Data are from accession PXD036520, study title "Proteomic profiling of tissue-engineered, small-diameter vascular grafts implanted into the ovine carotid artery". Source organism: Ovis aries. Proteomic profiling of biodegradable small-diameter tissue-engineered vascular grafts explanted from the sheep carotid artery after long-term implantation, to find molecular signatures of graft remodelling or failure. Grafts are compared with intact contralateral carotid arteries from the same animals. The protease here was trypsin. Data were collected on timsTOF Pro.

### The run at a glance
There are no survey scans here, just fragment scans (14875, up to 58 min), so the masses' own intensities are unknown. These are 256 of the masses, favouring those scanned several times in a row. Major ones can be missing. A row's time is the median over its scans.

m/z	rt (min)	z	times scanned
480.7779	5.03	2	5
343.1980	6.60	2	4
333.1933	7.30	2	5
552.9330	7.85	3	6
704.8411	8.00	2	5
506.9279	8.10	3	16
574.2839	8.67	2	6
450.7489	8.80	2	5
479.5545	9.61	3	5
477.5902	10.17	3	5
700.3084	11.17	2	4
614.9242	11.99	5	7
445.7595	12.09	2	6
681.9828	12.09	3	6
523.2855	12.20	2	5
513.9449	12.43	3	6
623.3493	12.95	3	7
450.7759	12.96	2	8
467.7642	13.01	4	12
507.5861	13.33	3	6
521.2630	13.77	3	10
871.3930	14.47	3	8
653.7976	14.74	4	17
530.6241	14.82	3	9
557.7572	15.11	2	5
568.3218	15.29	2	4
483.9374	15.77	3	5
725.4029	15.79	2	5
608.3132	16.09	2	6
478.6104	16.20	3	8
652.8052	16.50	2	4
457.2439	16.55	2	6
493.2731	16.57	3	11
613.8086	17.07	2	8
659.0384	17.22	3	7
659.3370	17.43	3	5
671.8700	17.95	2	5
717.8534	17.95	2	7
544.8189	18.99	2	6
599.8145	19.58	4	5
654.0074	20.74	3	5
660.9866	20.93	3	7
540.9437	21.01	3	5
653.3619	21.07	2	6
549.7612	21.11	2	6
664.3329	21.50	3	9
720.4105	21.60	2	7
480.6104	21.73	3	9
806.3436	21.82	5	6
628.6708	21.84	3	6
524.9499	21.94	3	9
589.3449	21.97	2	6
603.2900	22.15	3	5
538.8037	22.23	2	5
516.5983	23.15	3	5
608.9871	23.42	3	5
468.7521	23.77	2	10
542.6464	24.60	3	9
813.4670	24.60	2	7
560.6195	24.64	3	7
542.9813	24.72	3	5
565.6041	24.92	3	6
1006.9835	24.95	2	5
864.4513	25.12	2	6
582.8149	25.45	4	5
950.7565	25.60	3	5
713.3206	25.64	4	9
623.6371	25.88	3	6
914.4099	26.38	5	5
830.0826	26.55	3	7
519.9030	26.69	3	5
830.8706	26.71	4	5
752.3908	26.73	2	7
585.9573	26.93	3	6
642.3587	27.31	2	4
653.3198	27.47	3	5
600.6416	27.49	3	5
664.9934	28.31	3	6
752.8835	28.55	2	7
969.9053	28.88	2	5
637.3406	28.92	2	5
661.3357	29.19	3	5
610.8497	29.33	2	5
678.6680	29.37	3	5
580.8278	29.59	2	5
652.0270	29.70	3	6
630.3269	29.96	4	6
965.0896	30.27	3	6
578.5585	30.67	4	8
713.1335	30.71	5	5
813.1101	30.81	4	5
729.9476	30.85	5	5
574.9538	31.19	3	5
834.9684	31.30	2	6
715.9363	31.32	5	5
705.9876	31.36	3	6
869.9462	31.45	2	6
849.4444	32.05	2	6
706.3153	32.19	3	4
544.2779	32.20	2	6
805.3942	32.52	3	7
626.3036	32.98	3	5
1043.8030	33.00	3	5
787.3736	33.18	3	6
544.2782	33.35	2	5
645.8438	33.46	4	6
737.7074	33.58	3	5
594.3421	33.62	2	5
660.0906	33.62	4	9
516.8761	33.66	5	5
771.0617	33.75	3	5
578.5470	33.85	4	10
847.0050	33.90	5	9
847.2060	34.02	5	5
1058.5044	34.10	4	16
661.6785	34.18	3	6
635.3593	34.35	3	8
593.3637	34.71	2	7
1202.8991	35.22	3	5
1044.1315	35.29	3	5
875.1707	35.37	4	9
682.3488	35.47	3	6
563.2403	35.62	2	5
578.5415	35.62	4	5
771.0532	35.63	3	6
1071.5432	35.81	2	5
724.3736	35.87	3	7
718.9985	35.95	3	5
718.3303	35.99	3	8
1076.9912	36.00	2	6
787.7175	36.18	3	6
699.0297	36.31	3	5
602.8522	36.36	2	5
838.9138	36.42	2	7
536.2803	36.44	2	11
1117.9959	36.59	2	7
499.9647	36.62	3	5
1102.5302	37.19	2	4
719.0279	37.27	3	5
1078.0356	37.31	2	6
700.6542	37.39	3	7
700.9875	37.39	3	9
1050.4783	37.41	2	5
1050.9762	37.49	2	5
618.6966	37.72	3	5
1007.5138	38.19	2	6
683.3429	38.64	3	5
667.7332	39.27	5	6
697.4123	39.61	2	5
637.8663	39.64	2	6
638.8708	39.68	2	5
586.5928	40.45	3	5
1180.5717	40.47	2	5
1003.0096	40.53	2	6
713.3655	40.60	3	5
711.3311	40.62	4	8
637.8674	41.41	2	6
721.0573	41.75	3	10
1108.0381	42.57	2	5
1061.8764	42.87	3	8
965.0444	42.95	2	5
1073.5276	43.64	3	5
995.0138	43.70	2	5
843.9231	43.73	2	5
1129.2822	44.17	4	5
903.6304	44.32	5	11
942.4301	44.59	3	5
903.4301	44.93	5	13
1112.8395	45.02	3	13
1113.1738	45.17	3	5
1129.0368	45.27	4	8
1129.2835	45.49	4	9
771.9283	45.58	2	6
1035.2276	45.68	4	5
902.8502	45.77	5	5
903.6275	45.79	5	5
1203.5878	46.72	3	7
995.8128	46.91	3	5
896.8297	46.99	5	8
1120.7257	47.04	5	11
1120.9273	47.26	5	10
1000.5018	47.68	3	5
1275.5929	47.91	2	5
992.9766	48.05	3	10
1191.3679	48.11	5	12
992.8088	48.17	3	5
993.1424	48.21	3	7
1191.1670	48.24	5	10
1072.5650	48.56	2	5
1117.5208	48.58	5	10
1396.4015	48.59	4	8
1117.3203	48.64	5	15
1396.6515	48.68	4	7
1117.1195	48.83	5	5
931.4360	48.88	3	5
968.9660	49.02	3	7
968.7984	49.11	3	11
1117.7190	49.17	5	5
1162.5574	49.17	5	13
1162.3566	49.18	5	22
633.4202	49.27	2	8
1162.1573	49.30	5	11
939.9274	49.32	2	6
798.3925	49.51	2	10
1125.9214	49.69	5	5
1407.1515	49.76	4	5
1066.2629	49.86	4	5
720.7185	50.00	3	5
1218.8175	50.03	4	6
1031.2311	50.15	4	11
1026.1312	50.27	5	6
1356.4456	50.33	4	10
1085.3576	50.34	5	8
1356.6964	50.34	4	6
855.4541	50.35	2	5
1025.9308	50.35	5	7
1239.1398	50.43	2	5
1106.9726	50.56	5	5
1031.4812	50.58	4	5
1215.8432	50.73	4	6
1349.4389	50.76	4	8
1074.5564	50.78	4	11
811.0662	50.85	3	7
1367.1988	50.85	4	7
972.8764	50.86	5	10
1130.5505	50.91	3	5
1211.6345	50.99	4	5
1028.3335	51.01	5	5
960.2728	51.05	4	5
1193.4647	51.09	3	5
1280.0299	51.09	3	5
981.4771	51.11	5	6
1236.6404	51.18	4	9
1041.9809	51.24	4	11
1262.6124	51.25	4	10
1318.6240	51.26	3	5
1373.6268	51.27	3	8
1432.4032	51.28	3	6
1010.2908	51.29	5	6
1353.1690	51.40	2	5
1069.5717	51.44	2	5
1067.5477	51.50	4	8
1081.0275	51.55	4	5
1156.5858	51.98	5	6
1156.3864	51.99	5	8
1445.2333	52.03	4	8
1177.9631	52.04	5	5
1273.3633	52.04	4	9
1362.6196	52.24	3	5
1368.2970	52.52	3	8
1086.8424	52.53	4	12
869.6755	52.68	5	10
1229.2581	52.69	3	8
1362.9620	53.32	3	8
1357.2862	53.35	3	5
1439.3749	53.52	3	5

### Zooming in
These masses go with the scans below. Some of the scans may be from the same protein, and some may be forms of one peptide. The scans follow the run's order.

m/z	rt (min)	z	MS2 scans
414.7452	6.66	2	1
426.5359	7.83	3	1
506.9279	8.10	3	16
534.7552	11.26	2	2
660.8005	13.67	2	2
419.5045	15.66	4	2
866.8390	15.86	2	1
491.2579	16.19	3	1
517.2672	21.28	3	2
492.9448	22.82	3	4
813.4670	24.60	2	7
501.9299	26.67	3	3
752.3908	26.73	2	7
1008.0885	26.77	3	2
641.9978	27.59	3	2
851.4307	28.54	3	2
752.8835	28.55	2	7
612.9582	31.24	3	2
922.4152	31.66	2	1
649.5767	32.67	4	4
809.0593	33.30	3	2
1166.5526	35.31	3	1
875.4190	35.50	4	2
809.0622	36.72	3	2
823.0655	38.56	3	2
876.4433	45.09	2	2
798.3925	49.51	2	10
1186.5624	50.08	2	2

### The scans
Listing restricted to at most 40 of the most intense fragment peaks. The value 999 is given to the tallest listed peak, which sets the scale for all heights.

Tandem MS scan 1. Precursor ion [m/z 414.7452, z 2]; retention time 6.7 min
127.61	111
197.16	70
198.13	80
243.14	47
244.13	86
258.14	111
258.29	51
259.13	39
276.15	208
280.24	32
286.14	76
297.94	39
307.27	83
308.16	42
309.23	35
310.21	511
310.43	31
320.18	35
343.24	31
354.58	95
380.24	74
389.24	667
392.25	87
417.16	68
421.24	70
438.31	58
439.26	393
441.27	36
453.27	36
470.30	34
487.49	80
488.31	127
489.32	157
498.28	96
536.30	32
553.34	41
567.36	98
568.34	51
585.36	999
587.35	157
Call: DKPVLEK
P(correct): 90%
Source protein: Albumin (ALB, P14639)
Annotated peaks: 585.36 [y5], 389.24 [y3], 310.21 [int PVL], 439.26 [int PVLE], 276.15 [y2], 488.31 [y4], 258.14 [y2-H2O], 567.36 [y5-H2O], 244.13 [b2], 568.34 [y5-NH3], 243.14 [int LE], 553.34 [b5], 259.13 [y2-NH3], 470.30 [y4-H2O], 536.30 [b5-NH3]

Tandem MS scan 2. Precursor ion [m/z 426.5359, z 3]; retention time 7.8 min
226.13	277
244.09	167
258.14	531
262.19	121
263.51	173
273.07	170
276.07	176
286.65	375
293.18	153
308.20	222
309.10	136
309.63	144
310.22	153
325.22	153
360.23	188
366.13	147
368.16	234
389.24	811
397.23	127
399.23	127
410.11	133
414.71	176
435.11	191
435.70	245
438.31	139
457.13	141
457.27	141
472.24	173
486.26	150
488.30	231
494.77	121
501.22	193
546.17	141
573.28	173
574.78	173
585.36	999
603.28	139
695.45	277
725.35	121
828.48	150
Relative to scan 1, this peptide measures about 449.11 Da heavier. Recurring here: scan 1's y3, y4 and y5.
Call: EC[Carbamidomethyl]C[Carbamidomethyl]DKPVLEK
P(correct): 99%
Source protein: Albumin (ALB, P14639)
Annotated peaks: 585.36 [y5], 389.24 [y3], 258.14 [y2-H2O], 695.45 [y6-H2O], 488.30 [y4], 501.22 [int C[Carbamidomethyl]DKP], 574.78 [y9 2+], 293.18 [y5 2+], 828.48 [y7], 438.31 [int KPVL]

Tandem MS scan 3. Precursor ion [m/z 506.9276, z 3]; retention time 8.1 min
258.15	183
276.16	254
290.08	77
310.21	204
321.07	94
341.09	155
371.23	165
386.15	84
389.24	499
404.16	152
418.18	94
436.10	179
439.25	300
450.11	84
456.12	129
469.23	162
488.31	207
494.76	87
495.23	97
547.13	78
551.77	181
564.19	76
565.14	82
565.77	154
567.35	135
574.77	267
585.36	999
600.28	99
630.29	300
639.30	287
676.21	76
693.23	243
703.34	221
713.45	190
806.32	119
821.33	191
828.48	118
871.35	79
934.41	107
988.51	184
Against scan 2, this peptide measures about 241.18 Da heavier. Shared peaks include that scan's y3, y4, y5, y7 and y9 2+.
Call: LKEC[Carbamidomethyl]C[Carbamidomethyl]DKPVLEK
P(correct): 99%
Source protein: Albumin (ALB, P14639)
Annotated peaks: 585.36 [y5], 389.24 [y3], 630.29 [y10-H2O 2+], 439.25 [int PVLE], 639.30 [y10 2+], 574.77 [y9 2+], 276.16 [y2], 703.34 [y11 2+], 488.31 [y4], 310.21 [int PVL], 713.45 [y6], 988.51 [y8], 258.15 [y2-H2O], 436.10 [int C[Carbamidomethyl]C[Carbamidomethyl]D], 371.23 [b3], 469.23 [y11 3+], 565.77 [b9 2+], 404.16 [int C[Carbamidomethyl]DK], 567.35 [y5-H2O], 806.32 [b6], 828.48 [y7], 934.41 [b7], 418.18 [int KEC[Carbamidomethyl]], 321.07 [int C[Carbamidomethyl]C[Carbamidomethyl]], 494.76 [y8 2+], 450.11 [int EC[Carbamidomethyl]C[Carbamidomethyl]], 565.14 [int EC[Carbamidomethyl]C[Carbamidomethyl]D], 290.08 [int EC[Carbamidomethyl]], 564.19 [int C[Carbamidomethyl]C[Carbamidomethyl]DK]

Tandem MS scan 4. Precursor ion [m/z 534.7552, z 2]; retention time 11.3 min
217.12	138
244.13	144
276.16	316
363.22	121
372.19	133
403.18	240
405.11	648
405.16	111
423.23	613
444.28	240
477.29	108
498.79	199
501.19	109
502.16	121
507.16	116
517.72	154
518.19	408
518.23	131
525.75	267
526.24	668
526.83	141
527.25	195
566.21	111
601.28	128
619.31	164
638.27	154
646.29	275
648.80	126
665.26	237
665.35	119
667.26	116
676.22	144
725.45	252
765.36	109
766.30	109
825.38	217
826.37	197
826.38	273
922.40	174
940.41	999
Call: KN[Deamidated]C[Carbamidomethyl]ELFEK
P(correct): 99%
Source protein: Albumin (ALB, P14639)
Annotated peaks: 940.41 [y7], 526.24 [precursor-NH3 2+], 423.23 [y3], 518.19 [int N[Deamidated]C[Carbamidomethyl]EL], 276.16 [y2], 646.29 [b5], 525.75 [precursor-H2O 2+], 825.38 [y6], 922.40 [b7], 244.13 [b2], 665.35 [y5]

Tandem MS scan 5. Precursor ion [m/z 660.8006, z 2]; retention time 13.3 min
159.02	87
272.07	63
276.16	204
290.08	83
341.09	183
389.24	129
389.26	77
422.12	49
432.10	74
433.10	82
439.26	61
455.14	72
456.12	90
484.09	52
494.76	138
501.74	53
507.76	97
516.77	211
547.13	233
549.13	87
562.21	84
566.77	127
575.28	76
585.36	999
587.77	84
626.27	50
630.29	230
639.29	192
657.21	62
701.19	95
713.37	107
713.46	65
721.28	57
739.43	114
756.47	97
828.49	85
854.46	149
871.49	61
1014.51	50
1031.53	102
Compared with scan 2, this peptide measures about 43.00 Da heavier. Recurring here: scan 2's y3 and y5. Moved by the same mass: scan 2's y7 to 871.49.
Call: EC[Carbamidomethyl]C[Carbamidomethyl]DK[Carbamyl]PVLEK
P(correct): 90%
Source protein: Albumin (ALB, P14639)
Annotated peaks: 585.36 [y5], 547.13 [b4-H2O], 276.16 [y2], 854.46 [y7-NH3], 389.24 [y3], 739.43 [y6-NH3], 1031.53 [y8], 507.76 [y8-NH3 2+], 756.47 [y6], 587.77 [y9-NH3 2+], 290.08 [b2], 432.10 [b3-H2O], 272.07 [b2-H2O], 871.49 [y7], 1014.51 [y8-NH3], 422.12 [a3]

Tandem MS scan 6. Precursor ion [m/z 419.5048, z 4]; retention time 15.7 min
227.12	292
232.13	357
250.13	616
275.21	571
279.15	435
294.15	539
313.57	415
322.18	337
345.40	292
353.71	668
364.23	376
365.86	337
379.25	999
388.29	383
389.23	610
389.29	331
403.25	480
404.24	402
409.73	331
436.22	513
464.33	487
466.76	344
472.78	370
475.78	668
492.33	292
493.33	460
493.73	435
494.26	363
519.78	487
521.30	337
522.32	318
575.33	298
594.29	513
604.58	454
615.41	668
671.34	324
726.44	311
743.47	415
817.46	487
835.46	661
Call: LKHLVDEPQNLIKK
P(correct): 99%
Source protein: Albumin (ALB, P14639)
Annotated peaks: 379.25 [b3], 353.71 [b6 2+], 615.41 [y5], 835.46 [b7], 275.21 [y2], 464.33 [a4], 817.46 [b7-H2O], 743.47 [y6], 388.29 [y3], 466.76 [b8 2+], 521.30 [y13 3+], 726.44 [y6-NH3], 492.33 [b4]

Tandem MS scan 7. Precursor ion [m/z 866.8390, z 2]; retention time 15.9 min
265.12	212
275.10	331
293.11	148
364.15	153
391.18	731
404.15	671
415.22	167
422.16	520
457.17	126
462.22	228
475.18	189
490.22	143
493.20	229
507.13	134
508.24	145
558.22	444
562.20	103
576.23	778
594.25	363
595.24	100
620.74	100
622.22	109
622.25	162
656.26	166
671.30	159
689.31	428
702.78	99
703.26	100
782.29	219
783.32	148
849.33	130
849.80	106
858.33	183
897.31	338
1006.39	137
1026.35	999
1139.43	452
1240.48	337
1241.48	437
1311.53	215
Call: EYEATLEDC[Carbamidomethyl]C[Carbamidomethyl]AKED
P(correct): 99%
Source protein: Albumin (ALB, P14639)
Annotated peaks: 1026.35 [y8], 576.23 [b5-H2O], 391.18 [y3], 404.15 [b3-H2O], 422.16 [b3], 1139.43 [y9], 1241.48 [y10 13C], 689.31 [b6-H2O], 594.25 [b5], 897.31 [y7], 1240.48 [y10], 275.10 [b2-H2O], 493.20 [b4], 462.22 [y4], 782.29 [y6], 1311.53 [y11], 265.12 [a2], 475.18 [b4-H2O], 858.33 [precursor-NH3 2+], 415.22 [int EATL], 656.26 [y11 2+], 622.25 [y5], 364.15 [int YEA], 293.11 [b2], 507.13 [int DC[Carbamidomethyl]C[Carbamidomethyl]A], 620.74 [y10 2+]

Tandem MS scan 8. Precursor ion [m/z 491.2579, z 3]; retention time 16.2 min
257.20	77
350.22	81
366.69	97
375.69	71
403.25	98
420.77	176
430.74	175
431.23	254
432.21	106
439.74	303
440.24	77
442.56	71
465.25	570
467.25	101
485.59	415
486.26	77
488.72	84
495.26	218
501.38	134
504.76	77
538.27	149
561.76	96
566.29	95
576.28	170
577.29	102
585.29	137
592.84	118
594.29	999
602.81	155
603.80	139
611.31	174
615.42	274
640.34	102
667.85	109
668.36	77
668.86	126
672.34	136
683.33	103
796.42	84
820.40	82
Call: HLVDEPQNLIKK with a calcium ion in place of two protons (+37.947 Da); the site is not settled
P(correct): 90%
Source protein: Albumin (ALB, P14639)
Annotated peaks: 465.25 [b4], 485.59 [precursor-NH3 3+], 615.42 [y5], 495.26 [y8-H2O 2+], 420.77 [y7 2+], 611.31 [y10 2+], 501.38 [y4], 667.85 [y11 2+], 350.22 [b3], 257.20 [y2-H2O]

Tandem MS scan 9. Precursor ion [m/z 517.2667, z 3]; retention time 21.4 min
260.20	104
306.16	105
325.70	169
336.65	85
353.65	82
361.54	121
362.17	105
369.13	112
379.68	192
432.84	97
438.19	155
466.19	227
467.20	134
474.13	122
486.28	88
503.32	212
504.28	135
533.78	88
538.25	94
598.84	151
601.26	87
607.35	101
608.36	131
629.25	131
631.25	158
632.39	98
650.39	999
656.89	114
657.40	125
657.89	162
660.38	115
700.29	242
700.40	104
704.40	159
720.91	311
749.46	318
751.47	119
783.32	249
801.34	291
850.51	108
Call: PHAC[Carbamidomethyl]YATVFDKLK
P(correct): 99%
Source protein: Albumin (ALB, P14639)
Annotated peaks: 650.39 [y5], 749.46 [y6], 801.34 [b7], 783.32 [b7-H2O], 700.29 [b6], 466.19 [b4], 503.32 [y4], 325.70 [y5 2+], 438.19 [a4], 504.28 [int FDKL], 629.25 [b5], 369.13 [int HAC[Carbamidomethyl]], 850.51 [y7], 306.16 [b3], 362.17 [int VFD], 260.20 [y2]

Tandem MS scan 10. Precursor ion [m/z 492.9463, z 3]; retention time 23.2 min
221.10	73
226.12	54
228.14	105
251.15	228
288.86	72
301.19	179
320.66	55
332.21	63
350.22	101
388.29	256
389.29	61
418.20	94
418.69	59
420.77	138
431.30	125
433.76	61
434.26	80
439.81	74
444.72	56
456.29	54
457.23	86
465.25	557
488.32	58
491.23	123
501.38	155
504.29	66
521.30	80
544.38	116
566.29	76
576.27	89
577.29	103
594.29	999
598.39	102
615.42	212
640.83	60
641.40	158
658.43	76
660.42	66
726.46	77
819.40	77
Call: HLVDEPQNLIK[Carbamyl]K
P(correct): 85%
Close rivals: other (15%)
Source protein: Albumin (ALB, P14639)
Annotated peaks: 594.29 [b5], 465.25 [b4], 251.15 [b2], 301.19 [y2-NH3], 641.40 [y5-NH3], 431.30 [y3], 544.38 [y4], 350.22 [b3], 576.27 [b5-H2O], 457.23 [int LVDE], 819.40 [b7], 566.29 [a5], 658.43 [y5], 332.21 [b3-H2O], 433.76 [y7-NH3 2+]

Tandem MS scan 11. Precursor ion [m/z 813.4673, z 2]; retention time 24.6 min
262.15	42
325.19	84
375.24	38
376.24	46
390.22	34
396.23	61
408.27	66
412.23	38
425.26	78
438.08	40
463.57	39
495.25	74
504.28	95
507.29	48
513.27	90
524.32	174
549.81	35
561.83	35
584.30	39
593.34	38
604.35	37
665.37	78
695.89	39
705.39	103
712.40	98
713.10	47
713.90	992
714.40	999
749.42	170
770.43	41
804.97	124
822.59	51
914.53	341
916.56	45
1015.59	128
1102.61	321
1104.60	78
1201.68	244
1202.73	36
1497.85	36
Call: KAPQVSTPTLVEISR
P(correct): 99%
Source protein: Albumin (ALB, P14639)
Annotated peaks: 714.40 [y13 2+ 13C], 713.90 [y13 2+], 914.53 [y8], 1102.61 [y10], 1201.68 [y11], 524.32 [b5], 749.42 [y14 2+], 1015.59 [y9], 804.97 [precursor-NH3 2+], 705.39 [y13-NH3 2+], 712.40 [b7], 504.28 [y4], 513.27 [int PQVST], 425.26 [b4], 665.37 [y12 2+], 396.23 [b8-H2O 2+], 507.29 [b5-NH3], 262.15 [y2], 593.34 [b6-H2O], 375.24 [y3], 1497.85 [y14], 561.83 [b11 2+]

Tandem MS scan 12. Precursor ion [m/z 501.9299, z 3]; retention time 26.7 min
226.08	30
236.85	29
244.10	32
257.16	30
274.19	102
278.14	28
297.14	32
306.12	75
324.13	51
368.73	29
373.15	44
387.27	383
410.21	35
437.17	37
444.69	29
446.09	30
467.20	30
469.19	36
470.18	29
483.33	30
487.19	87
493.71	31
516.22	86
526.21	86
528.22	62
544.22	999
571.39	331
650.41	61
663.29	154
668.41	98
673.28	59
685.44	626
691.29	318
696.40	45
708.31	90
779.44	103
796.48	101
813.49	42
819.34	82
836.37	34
Call: HGEYGFQNALIVR
P(correct): 99%
Source protein: Albumin (ALB, P14639)
Annotated peaks: 544.22 [b5], 685.44 [y6], 387.27 [y3], 571.39 [y5], 691.29 [b6], 663.29 [a6], 274.19 [y2], 796.48 [y7-NH3], 668.41 [y6-NH3], 487.19 [b4], 516.22 [a5], 526.21 [b5-H2O], 819.34 [b7], 306.12 [b3-H2O], 673.28 [b6-H2O], 324.13 [b3], 813.49 [y7], 469.19 [b4-H2O], 244.10 [b4 2+], 493.71 [b9-H2O 2+], 257.16 [y2-NH3], 483.33 [y4-NH3], 467.20 [b8 2+]

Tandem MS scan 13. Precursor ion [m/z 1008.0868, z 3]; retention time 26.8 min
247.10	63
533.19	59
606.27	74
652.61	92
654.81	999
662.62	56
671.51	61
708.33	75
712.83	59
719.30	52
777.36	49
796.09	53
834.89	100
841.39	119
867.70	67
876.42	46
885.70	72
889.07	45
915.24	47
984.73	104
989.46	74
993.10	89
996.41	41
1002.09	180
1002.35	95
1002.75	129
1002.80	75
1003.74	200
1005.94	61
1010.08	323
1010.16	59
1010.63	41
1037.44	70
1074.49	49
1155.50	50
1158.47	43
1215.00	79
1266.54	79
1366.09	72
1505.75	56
Call: EYEATLEDC[Carbamidomethyl]C[Carbamidomethyl]AKEDPHAC[Carbamidomethyl]YATVFDK
P(correct): 90%
Source protein: Albumin (ALB, P14639)
Annotated peaks: 654.81 [y11 2+], 1002.09 [precursor-H2O 3+], 1215.00 [y20 2+], 606.27 [y10 2+], 867.70 [y22 3+], 1074.49 [y9], 876.42 [y15 2+], 1158.47 [y19 2+]

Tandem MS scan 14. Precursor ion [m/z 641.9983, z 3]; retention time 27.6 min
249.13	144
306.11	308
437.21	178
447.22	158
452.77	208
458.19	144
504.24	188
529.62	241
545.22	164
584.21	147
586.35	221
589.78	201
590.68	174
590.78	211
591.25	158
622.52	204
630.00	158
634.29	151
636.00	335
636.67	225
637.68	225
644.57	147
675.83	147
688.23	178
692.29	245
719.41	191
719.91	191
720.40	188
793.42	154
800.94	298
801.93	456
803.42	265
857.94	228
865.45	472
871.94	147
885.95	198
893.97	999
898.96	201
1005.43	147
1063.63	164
Call: HGEYGFQNALIVRYTR
P(correct): 90%
Source protein: Albumin (ALB, P14639)
Annotated peaks: 893.97 [y15 2+], 865.45 [y14 2+], 636.00 [precursor-H2O 3+], 800.94 [y13 2+], 719.41 [y12 2+], 719.91 [y12 2+ 13C], 458.19 [b8-H2O 2+]

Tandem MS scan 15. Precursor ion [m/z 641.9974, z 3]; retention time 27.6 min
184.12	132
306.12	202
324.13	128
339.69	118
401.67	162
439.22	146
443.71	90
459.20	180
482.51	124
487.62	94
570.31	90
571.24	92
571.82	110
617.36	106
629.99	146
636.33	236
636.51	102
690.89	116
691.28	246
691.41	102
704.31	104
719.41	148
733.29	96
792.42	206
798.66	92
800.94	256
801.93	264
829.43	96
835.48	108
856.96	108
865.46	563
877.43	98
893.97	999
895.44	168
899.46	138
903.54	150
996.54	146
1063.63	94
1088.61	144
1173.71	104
Same precursor as scan 14 and at about the same time. Shared peaks include scan 14's y12 2+, y13 2+, y14 2+ and y15 2+.
Call: HGEYGFQNALIVRYTR
P(correct): 90%
Source protein: Albumin (ALB, P14639)
Annotated peaks: 893.97 [y15 2+], 865.46 [y14 2+], 800.94 [y13 2+], 691.28 [b6], 636.33 [precursor-NH3 3+], 792.42 [y13-NH3 2+], 306.12 [b3-H2O], 903.54 [y7-NH3], 719.41 [y12 2+], 439.22 [y3], 1088.61 [y9-NH3], 324.13 [b3], 690.89 [y11 2+], 617.36 [y10 2+]

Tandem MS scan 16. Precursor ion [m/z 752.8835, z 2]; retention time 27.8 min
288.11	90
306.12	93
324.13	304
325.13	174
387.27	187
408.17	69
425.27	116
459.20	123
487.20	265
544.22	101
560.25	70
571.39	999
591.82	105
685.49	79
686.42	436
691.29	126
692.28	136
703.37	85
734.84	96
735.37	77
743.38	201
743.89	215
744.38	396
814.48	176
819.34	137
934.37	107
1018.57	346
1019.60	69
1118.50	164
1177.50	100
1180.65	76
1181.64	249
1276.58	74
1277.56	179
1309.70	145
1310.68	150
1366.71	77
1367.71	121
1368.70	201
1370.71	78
Against scan 12, this peptide measures about 0.98 Da heavier. Shared peaks include that scan's b3, b4, b5, b6, b7 and y5. Shifted by that mass: that scan's y6 to 686.42, y7 to 814.48.
Call: HGEYGFQN[Deamidated]ALIVR
P(correct): 99%
Source protein: Albumin (ALB, P14639)
Annotated peaks: 571.39 [y5], 686.42 [y6], 744.38 [precursor-NH3 2+], 1018.57 [y9], 324.13 [b3], 487.20 [b4], 1181.64 [y10], 1368.70 [y12 13C], 814.48 [y7], 1118.50 [b10], 1310.68 [y11], 819.34 [b7], 691.29 [b6], 459.20 [a4], 1367.71 [y12], 934.37 [b8], 544.22 [b5], 306.12 [b3-H2O]

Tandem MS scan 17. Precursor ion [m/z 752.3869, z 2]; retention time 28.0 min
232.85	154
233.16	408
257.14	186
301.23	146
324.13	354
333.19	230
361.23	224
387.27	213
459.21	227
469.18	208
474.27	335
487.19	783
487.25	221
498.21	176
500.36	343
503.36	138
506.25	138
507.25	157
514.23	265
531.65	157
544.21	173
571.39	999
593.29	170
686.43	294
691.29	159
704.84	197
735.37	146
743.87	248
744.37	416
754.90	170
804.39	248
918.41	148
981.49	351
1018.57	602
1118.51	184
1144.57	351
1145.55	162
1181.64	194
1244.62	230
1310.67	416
The same neutral mass as scan 12, at another charge. Shared peaks include scan 12's b3, b4, b5, b6, y3 and y5.
Call: HGEYGFQNALIVR
P(correct): 99%
Source protein: Albumin (ALB, P14639)
Annotated peaks: 571.39 [y5], 487.19 [b4], 324.13 [b3], 500.36 [y4], 743.87 [precursor-NH3 2+], 387.27 [y3], 469.18 [b4-H2O], 544.21 [b5], 691.29 [b6]

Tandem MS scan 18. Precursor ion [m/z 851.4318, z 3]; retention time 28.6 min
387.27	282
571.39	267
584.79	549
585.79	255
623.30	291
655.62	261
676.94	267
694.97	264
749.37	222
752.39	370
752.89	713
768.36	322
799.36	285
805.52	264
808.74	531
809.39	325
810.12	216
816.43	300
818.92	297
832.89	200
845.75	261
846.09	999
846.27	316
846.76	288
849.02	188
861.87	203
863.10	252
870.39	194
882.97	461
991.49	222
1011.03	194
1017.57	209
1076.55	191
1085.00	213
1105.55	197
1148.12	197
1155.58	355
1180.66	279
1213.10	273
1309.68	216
Against scan 12, the neutral mass is about 1048.51 Da heavier. The peaks in common include scan 12's y3 and y5. Moved by the same mass, divided by the ion's charge: scan 12's b4 2+ to 768.36 (b12 2+ here).
Call: KNC[Carbamidomethyl]ELFEKHGEYGFQNALIVR
P(correct): 99%
Source protein: Albumin (ALB, P14639)
Annotated peaks: 584.79 [b9-H2O 2+], 752.39 [y13 2+], 1155.58 [y19 2+], 768.36 [b12 2+], 816.43 [y14 2+], 387.27 [y3], 1180.66 [y10], 571.39 [y5], 845.75 [precursor-NH3 3+], 1309.68 [y11], 1017.57 [y9], 861.87 [b14-NH3 2+], 870.39 [b14 2+], 1011.03 [y17 2+]

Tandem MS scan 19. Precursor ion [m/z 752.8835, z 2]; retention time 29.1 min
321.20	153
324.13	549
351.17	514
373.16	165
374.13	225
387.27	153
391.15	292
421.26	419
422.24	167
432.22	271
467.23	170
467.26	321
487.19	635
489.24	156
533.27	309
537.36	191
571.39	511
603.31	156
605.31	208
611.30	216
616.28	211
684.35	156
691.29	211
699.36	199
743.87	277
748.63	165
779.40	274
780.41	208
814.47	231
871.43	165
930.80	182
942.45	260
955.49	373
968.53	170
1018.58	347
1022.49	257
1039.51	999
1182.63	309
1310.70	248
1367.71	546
The same precursor as scan 16. Shared peaks include scan 16's b3, b4, b6, y5, y7, y9 and y12.
Call: HGEYGFQN[Deamidated]ALIVR
P(correct): 95%
Close rivals: HGEYGFQ[Deamidated]NALIVR (5%)
Source protein: Albumin (ALB, P14639)
Annotated peaks, assuming the first: 487.19 [b4], 324.13 [b3], 1367.71 [y12], 571.39 [y5], 1018.58 [y9], 743.87 [precursor-H2O 2+], 814.47 [y7], 616.28 [b11 2+], 691.29 [b6], 684.35 [y12 2+], 387.27 [y3]

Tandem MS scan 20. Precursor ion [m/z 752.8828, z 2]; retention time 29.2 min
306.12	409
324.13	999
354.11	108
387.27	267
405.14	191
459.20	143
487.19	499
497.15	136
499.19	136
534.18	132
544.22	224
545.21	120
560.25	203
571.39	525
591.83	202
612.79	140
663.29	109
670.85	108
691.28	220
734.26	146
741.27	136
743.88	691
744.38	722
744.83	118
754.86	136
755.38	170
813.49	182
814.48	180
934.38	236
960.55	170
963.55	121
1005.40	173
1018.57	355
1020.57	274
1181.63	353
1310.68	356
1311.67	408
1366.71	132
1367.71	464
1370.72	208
Same precursor as scan 16. Recurring here: scan 16's b6, b8, y5, y7, y9, y10, y11 and y12.
Call: HGEYGFQN[Deamidated]ALIVR
P(correct): 95%
Source protein: Albumin (ALB, P14639)
Annotated peaks: 324.13 [b3], 744.38 [precursor-NH3 2+], 743.88 [precursor-H2O 2+], 571.39 [y5], 487.19 [b4], 1367.71 [y12], 306.12 [b3-H2O], 1310.68 [y11], 1018.57 [y9], 1181.63 [y10], 387.27 [y3], 934.38 [b8], 544.22 [b5], 691.28 [b6], 814.48 [y7], 1005.40 [b9], 459.20 [a4], 663.29 [a6]

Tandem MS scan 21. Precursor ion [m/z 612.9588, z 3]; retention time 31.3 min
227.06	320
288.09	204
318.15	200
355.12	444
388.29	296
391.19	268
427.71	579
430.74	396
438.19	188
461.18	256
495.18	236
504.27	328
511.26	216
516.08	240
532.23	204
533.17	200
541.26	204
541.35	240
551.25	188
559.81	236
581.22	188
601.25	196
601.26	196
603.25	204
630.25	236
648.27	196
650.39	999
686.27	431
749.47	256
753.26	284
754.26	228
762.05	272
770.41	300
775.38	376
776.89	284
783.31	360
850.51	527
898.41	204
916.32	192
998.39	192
Compared with scan 9, the neutral mass is about 287.08 Da heavier. The peaks in common include scan 9's y5, y6 and y7. Shifted by that mass: scan 9's b4 to 753.26 (b6 here), b5 to 916.32 (b7 here).
Call: [Carbamyl]-EDPHAC[Carbamidomethyl]YATVFDKLK
P(correct): 70%
Close rivals: other (30%)
Source protein: Albumin (ALB, P14639), if the peptide is right
Annotated peaks: 650.39 [y5], 850.51 [y7], 775.38 [y13 2+], 388.29 [y3], 753.26 [b6], 749.47 [y6], 288.09 [b2], 916.32 [b7]

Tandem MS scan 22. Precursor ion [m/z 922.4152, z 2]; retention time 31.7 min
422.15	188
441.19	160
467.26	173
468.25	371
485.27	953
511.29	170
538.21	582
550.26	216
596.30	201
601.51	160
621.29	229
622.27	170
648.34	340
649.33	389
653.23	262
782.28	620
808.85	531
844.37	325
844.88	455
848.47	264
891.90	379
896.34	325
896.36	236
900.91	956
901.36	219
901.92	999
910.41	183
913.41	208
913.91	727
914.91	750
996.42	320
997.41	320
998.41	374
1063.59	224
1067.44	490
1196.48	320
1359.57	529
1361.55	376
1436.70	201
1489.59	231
Call: [Carbamyl]-LAKEYEATLEDC[Carbamidomethyl]C[Carbamidomethyl]AK
P(correct): 85%
Close rivals: other (15%)
Source protein: Albumin (ALB, P14639)
Annotated peaks: 485.27 [b4], 913.91 [precursor-NH3 2+], 782.28 [y6], 538.21 [y4], 808.85 [y13 2+], 1359.57 [y11], 1067.44 [y9], 468.25 [b4-NH3], 648.34 [b5], 844.37 [y14 2+], 996.42 [y8], 1196.48 [y10], 653.23 [y5], 913.41 [precursor-H2O 2+], 596.30 [b10 2+], 422.15 [int EYE], 467.26 [b4-H2O]

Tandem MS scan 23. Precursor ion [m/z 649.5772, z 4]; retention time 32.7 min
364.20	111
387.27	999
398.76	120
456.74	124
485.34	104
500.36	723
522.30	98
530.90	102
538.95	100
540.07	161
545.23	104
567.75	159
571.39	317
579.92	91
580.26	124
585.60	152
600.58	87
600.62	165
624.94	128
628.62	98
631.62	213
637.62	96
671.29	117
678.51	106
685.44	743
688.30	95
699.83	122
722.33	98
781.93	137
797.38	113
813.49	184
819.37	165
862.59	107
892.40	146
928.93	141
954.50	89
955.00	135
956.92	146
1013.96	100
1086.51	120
Call: [Carbamyl]-KNC[Carbamidomethyl]ELFEKHGEYGFQNALIVR
P(correct): 25%
Close rivals: K[Carbamyl]NC[Carbamidomethyl]ELFEKHGEYGFQNALIVR (10%); other (65%)
Source protein: Albumin (ALB, P14639), if the peptide is right
Annotated peaks, assuming the first: 387.27 [y3], 685.44 [y6], 500.36 [y4], 571.39 [y5], 813.49 [y7], 955.00 [y16 2+ 13C], 671.29 [b5-NH3], 637.62 [b15 3+], 688.30 [b5], 954.50 [y16 2+]

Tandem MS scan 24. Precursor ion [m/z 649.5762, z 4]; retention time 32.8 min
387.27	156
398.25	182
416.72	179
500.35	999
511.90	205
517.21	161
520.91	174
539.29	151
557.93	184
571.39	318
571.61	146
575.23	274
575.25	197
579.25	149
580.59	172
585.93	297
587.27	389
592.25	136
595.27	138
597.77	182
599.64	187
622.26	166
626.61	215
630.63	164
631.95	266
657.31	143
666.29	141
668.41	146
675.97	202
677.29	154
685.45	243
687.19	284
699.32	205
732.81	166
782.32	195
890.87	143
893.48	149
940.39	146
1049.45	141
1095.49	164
Call: [Carbamyl]-KNC[Carbamidomethyl]ELFEKHGEYGFQNALIVR
P(correct): 20%
Close rivals: K[Carbamyl]NC[Carbamidomethyl]ELFEKHGEYGFQNALIVR (10%); other (70%)
Source protein: Albumin (ALB, P14639), if the peptide is right
Annotated peaks, assuming the first: 500.35 [y4], 571.39 [y5], 575.23 [b4], 685.45 [y6], 699.32 [b17 3+], 517.21 [int NC[Carbamidomethyl]EL], 387.27 [y3], 668.41 [y6-NH3]

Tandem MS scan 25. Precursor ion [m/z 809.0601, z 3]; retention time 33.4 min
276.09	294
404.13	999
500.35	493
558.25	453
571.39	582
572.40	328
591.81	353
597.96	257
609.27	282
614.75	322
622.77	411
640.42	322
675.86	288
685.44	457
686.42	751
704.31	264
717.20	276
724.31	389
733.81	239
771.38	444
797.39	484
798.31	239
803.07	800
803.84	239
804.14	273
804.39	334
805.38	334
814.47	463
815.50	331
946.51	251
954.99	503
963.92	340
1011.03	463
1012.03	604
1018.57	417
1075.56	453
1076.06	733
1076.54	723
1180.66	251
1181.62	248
Against scan 16, this peptide measures about 920.41 Da heavier. The peaks in common include that scan's y5, y6, y7, y9 and y10.
Call: NC[Carbamidomethyl]ELFEKHGEYGFQN[Deamidated]ALIVR
P(correct): 70%
Close rivals: NC[Carbamidomethyl]ELFEKHGEYGFQ[Deamidated]NALIVR (25%)
Source protein: Albumin (ALB, P14639)
Annotated peaks, assuming the first: 404.13 [b3], 803.07 [precursor-H2O 3+], 686.42 [y6], 1076.06 [y18 2+], 571.39 [y5], 954.99 [y16 2+], 500.35 [y4], 814.47 [y7], 558.25 [b9 2+], 1018.57 [y9], 622.77 [b10 2+], 724.31 [b12-NH3 2+], 704.31 [b11 2+], 1181.62 [y10]

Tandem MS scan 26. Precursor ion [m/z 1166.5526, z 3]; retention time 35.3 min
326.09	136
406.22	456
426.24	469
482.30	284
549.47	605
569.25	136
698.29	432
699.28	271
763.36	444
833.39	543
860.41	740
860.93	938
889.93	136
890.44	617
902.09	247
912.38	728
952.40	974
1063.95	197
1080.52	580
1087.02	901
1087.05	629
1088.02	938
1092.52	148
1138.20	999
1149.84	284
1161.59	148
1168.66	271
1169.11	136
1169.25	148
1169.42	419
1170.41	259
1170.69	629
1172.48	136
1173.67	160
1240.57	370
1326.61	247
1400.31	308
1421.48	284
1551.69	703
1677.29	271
Call: SHC[Carbamidomethyl]IAEVDKDAVPENLPPLTADFAEDKEVC[Carbamidomethyl]K
P(correct): 90%
Source protein: Albumin (ALB, P14639)
Annotated peaks: 1087.02 [y19 2+], 860.41 [y15 2+], 912.38 [b8], 1551.69 [b14], 833.39 [b15 2+], 406.22 [y3], 763.36 [y13 2+], 698.29 [b6], 1240.57 [y10], 569.25 [b5], 889.93 [b16 2+]

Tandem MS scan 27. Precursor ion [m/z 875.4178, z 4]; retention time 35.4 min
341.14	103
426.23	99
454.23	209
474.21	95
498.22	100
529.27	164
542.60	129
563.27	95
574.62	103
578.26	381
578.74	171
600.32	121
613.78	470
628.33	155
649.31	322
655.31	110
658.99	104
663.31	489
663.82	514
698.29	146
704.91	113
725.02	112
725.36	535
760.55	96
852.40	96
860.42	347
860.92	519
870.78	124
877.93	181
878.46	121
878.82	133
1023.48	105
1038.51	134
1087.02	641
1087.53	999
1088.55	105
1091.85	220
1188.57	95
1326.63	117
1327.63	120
Call: SHC[Carbamidomethyl]IAEVDKDAVPENLPPLTADFAEDKEVC[Carbamidomethyl]K picked at isotope +1
P(correct): 45%
Close rivals: SHC[Carbamidomethyl]IAEVDKDAVPEN[Deamidated]LPPLTADFAEDKEVC[Carbamidomethyl]K (35%); other (20%)
Source protein: Albumin (ALB, P14639)
Annotated peaks, assuming the first: 1087.53 [y19 2+ 13C], 1087.02 [y19 2+], 860.92 [y15 2+ 13C], 663.82 [b12 2+ 13C], 663.31 [b12 2+], 613.78 [b11 2+], 578.26 [b10 2+], 860.42 [y15 2+], 1091.85 [y29 3+], 454.23 [int PENL], 698.29 [b6], 1038.51 [y18 2+], 725.02 [y19 3+], 341.14 [int PEN], 498.22 [b4], 563.27 [y9 2+]

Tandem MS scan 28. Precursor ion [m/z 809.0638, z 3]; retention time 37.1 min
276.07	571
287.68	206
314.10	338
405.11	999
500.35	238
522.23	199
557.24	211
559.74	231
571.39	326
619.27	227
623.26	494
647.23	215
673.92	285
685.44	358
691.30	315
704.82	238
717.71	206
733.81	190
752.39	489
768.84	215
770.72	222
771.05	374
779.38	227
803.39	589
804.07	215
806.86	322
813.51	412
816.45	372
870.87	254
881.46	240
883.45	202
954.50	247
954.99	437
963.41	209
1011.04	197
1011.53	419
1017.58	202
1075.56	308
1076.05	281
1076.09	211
Compared with scan 18, the neutral mass is about 127.10 Da lighter. Shared peaks include scan 18's y5, y9, y13 2+ and y17 2+.
Call: N[Deamidated]C[Carbamidomethyl]ELFEKHGEYGFQNALIVR
P(correct): 99%
Source protein: Albumin (ALB, P14639)
Annotated peaks: 405.11 [b3], 803.39 [precursor-NH3 3+], 276.07 [b2], 623.26 [b10 2+], 752.39 [y13 2+], 1011.53 [y17 2+ 13C], 813.51 [y7], 771.05 [y19 3+ 13C], 816.45 [y14 2+], 685.44 [y6], 571.39 [y5], 1075.56 [y18 2+], 870.87 [b14 2+], 954.50 [y16 2+], 500.35 [y4], 770.72 [y19 3+], 963.41 [b16 2+], 1017.58 [y9], 1011.04 [y17 2+]

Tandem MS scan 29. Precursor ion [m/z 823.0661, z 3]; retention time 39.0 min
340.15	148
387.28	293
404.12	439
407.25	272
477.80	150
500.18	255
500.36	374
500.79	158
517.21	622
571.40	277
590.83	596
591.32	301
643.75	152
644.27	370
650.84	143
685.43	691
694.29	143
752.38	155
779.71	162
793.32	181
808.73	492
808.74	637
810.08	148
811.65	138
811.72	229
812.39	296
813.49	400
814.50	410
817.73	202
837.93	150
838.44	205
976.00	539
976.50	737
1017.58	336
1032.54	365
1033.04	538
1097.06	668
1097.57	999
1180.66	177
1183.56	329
Relative to scan 28, the neutral mass is about 42.01 Da heavier. The peaks in common include that scan's y4, y5, y6, y7, y9 and y13 2+. Moved by the same mass, divided by the ion's charge: that scan's b10 2+ to 644.27.
Call: NC[Carbamidomethyl]ELFEK[Carbamyl]HGEYGFQNALIVR
P(correct): 85%
Close rivals: other (15%)
Source protein: Albumin (ALB, P14639)
Annotated peaks: 976.50 [y16 2+ 13C], 685.43 [y6], 1097.06 [y18 2+], 517.21 [b4], 590.83 [y10 2+], 976.00 [y16 2+], 1033.04 [y17 2+ 13C], 404.12 [b3], 814.50 [y7 13C], 813.49 [y7], 500.36 [y4], 644.27 [b10 2+], 1032.54 [y17 2+], 1017.58 [y9], 387.28 [y3], 571.40 [y5], 407.25 [y7 2+], 500.18 [b4-NH3], 838.44 [y14 2+ 13C], 793.32 [b6], 1180.66 [y10], 500.79 [y9-NH3 2+], 752.38 [y13 2+], 837.93 [y14 2+]

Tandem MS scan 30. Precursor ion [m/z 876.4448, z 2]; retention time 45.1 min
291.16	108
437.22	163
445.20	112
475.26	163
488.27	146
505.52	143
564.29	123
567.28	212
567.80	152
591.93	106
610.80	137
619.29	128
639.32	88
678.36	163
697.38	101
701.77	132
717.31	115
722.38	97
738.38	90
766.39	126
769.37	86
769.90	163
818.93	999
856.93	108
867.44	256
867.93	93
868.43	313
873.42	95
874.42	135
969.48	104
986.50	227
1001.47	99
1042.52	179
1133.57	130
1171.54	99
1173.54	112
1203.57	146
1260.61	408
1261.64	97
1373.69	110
Call: DVFLGSFLYEYSRR
P(correct): 99%
Source protein: Albumin (ALB, P14639)
Annotated peaks: 818.93 [y13 2+], 1260.61 [y10-NH3], 867.44 [precursor-H2O 2+], 986.50 [y7], 1042.52 [b9], 475.26 [b4], 1203.57 [y9-NH3], 610.80 [y9 2+], 1133.57 [y8], 766.39 [b7], 564.29 [y4-NH3], 1373.69 [y11-NH3], 969.48 [y7-NH3], 873.42 [y6], 867.93 [precursor-NH3 2+], 738.38 [a7], 639.32 [y10 2+]

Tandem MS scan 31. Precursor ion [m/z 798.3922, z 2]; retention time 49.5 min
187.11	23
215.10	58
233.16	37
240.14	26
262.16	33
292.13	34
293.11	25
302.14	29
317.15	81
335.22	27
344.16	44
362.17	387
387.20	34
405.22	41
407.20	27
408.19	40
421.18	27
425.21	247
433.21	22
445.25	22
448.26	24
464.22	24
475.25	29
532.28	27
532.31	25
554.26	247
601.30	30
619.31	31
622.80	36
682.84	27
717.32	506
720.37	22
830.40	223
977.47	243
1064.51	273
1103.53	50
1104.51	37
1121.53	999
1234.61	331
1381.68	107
Compared with scan 30, this peptide measures about 156.11 Da lighter. Recurring here: that scan's b4. Moved by the same mass: that scan's y6 to 717.32 (y5 here), y7 to 830.40 (y6 here), y8 to 977.47 (y7 here).
Call: DVFLGSFLYEYSR
P(correct): 99%
Source protein: Albumin (ALB, P14639)
Annotated peaks: 1121.53 [y9], 717.32 [y5], 362.17 [b3], 1234.61 [y10], 1064.51 [y8], 554.26 [y4], 425.21 [y3], 977.47 [y7], 830.40 [y6], 1381.68 [y11], 215.10 [b2], 1103.53 [y9-H2O], 344.16 [b3-H2O], 405.22 [int FLGS], 408.19 [y3-NH3], 1104.51 [y9-NH3], 292.13 [int GSF], 262.16 [y2], 619.31 [b6], 601.30 [b6-H2O], 475.25 [b4], 407.20 [y3-H2O], 682.84 [y11-NH3 2+], 532.28 [b5], 187.11 [a2]

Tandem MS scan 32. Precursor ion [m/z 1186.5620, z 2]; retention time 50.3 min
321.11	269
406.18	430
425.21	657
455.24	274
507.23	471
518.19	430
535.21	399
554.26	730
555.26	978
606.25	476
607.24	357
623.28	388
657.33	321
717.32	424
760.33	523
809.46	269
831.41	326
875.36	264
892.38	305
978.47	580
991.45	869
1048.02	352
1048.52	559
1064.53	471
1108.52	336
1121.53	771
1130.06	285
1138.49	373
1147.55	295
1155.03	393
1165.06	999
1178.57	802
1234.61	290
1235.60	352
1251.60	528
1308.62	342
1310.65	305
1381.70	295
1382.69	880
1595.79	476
Compared with scan 31, this peptide measures about 776.34 Da heavier. The peaks in common include scan 31's y3, y4, y5, y9, y10 and y11. Shifted by that mass: scan 31's b2 to 991.45 (b8 here), b4 to 1251.60 (b10 here), b5 to 1308.62 (b11 here).
Call: NYQEAK[Carbamyl]DVFLGSFLYEYSR
P(correct): 80%
Close rivals: other (20%)
Source protein: Albumin (ALB, P14639), if the peptide is right
Annotated peaks: 991.45 [b8], 1121.53 [y9], 554.26 [y4], 425.21 [y3], 1048.52 [y17 2+ 13C], 1251.60 [b10], 760.33 [b6-NH3], 606.25 [b5], 1595.79 [y13], 507.23 [a4], 406.18 [b3], 518.19 [b4-NH3], 717.32 [y5], 535.21 [b4], 1048.02 [y17 2+], 1308.62 [b11], 892.38 [b7], 1381.70 [y11], 1234.61 [y10], 875.36 [b7-NH3]

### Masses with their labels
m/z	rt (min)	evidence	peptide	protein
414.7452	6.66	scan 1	DKPVLEK	ALB
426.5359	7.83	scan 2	EC[Carbamidomethyl]C[Carbamidomethyl]DKPVLEK	ALB
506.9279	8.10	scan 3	LKEC[Carbamidomethyl]C[Carbamidomethyl]DKPVLEK	ALB
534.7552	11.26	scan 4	KN[Deamidated]C[Carbamidomethyl]ELFEK	ALB
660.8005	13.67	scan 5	EC[Carbamidomethyl]C[Carbamidomethyl]DK[Carbamyl]PVLEK	ALB
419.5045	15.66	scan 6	LKHLVDEPQNLIKK	ALB
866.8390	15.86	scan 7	EYEATLEDC[Carbamidomethyl]C[Carbamidomethyl]AKED	ALB
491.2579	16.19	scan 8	HLVDEPQNLIKK with a calcium ion in place of two protons (+37.947 Da); the site is not settled	ALB
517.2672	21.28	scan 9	PHAC[Carbamidomethyl]YATVFDKLK	ALB
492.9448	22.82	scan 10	HLVDEPQNLIK[Carbamyl]K	ALB
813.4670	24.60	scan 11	KAPQVSTPTLVEISR	ALB
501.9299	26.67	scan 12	HGEYGFQNALIVR	ALB
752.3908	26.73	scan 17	HGEYGFQNALIVR	ALB
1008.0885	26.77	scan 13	EYEATLEDC[Carbamidomethyl]C[Carbamidomethyl]AKEDPHAC[Carbamidomethyl]YATVFDK	ALB
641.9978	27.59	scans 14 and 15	HGEYGFQNALIVRYTR	ALB
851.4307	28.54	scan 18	KNC[Carbamidomethyl]ELFEKHGEYGFQNALIVR	ALB
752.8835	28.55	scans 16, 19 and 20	HGEYGFQN[Deamidated]ALIVR	ALB
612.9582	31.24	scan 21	[Carbamyl]-EDPHAC[Carbamidomethyl]YATVFDKLK (uncertain)	ALB, if the peptide is right
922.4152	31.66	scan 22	[Carbamyl]-LAKEYEATLEDC[Carbamidomethyl]C[Carbamidomethyl]AK	ALB
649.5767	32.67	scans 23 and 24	[Carbamyl]-KNC[Carbamidomethyl]ELFEKHGEYGFQNALIVR (only a guess)	ALB, if the peptide is right
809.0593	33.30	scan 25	NC[Carbamidomethyl]ELFEKHGEYGFQN[Deamidated]ALIVR (site uncertain)	ALB
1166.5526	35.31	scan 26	SHC[Carbamidomethyl]IAEVDKDAVPENLPPLTADFAEDKEVC[Carbamidomethyl]K	ALB
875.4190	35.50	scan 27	SHC[Carbamidomethyl]IAEVDKDAVPENLPPLTADFAEDKEVC[Carbamidomethyl]K picked at isotope +1 (uncertain)	ALB
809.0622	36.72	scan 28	N[Deamidated]C[Carbamidomethyl]ELFEKHGEYGFQNALIVR	ALB
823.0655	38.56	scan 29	NC[Carbamidomethyl]ELFEK[Carbamyl]HGEYGFQNALIVR	ALB
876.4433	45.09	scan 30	DVFLGSFLYEYSRR	ALB
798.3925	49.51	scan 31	DVFLGSFLYEYSR	ALB
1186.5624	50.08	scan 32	NYQEAK[Carbamyl]DVFLGSFLYEYSR (uncertain)	ALB, if the peptide is right

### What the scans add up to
- Scans 1, 2, 3, 4, 5, 6, 7, 8, 9, 10, 11, 12, 13, 14, 15, 16, 17, 18, 19, 20, 22, 25, 26, 27, 28, 29, 30 and 31: 18 peptides of Albumin (ALB, P14639). These scans cover residues 298-340, 347-360 and 372-451 of its 607 residues. Scans 21, 23, 24 and 32 may belong here too.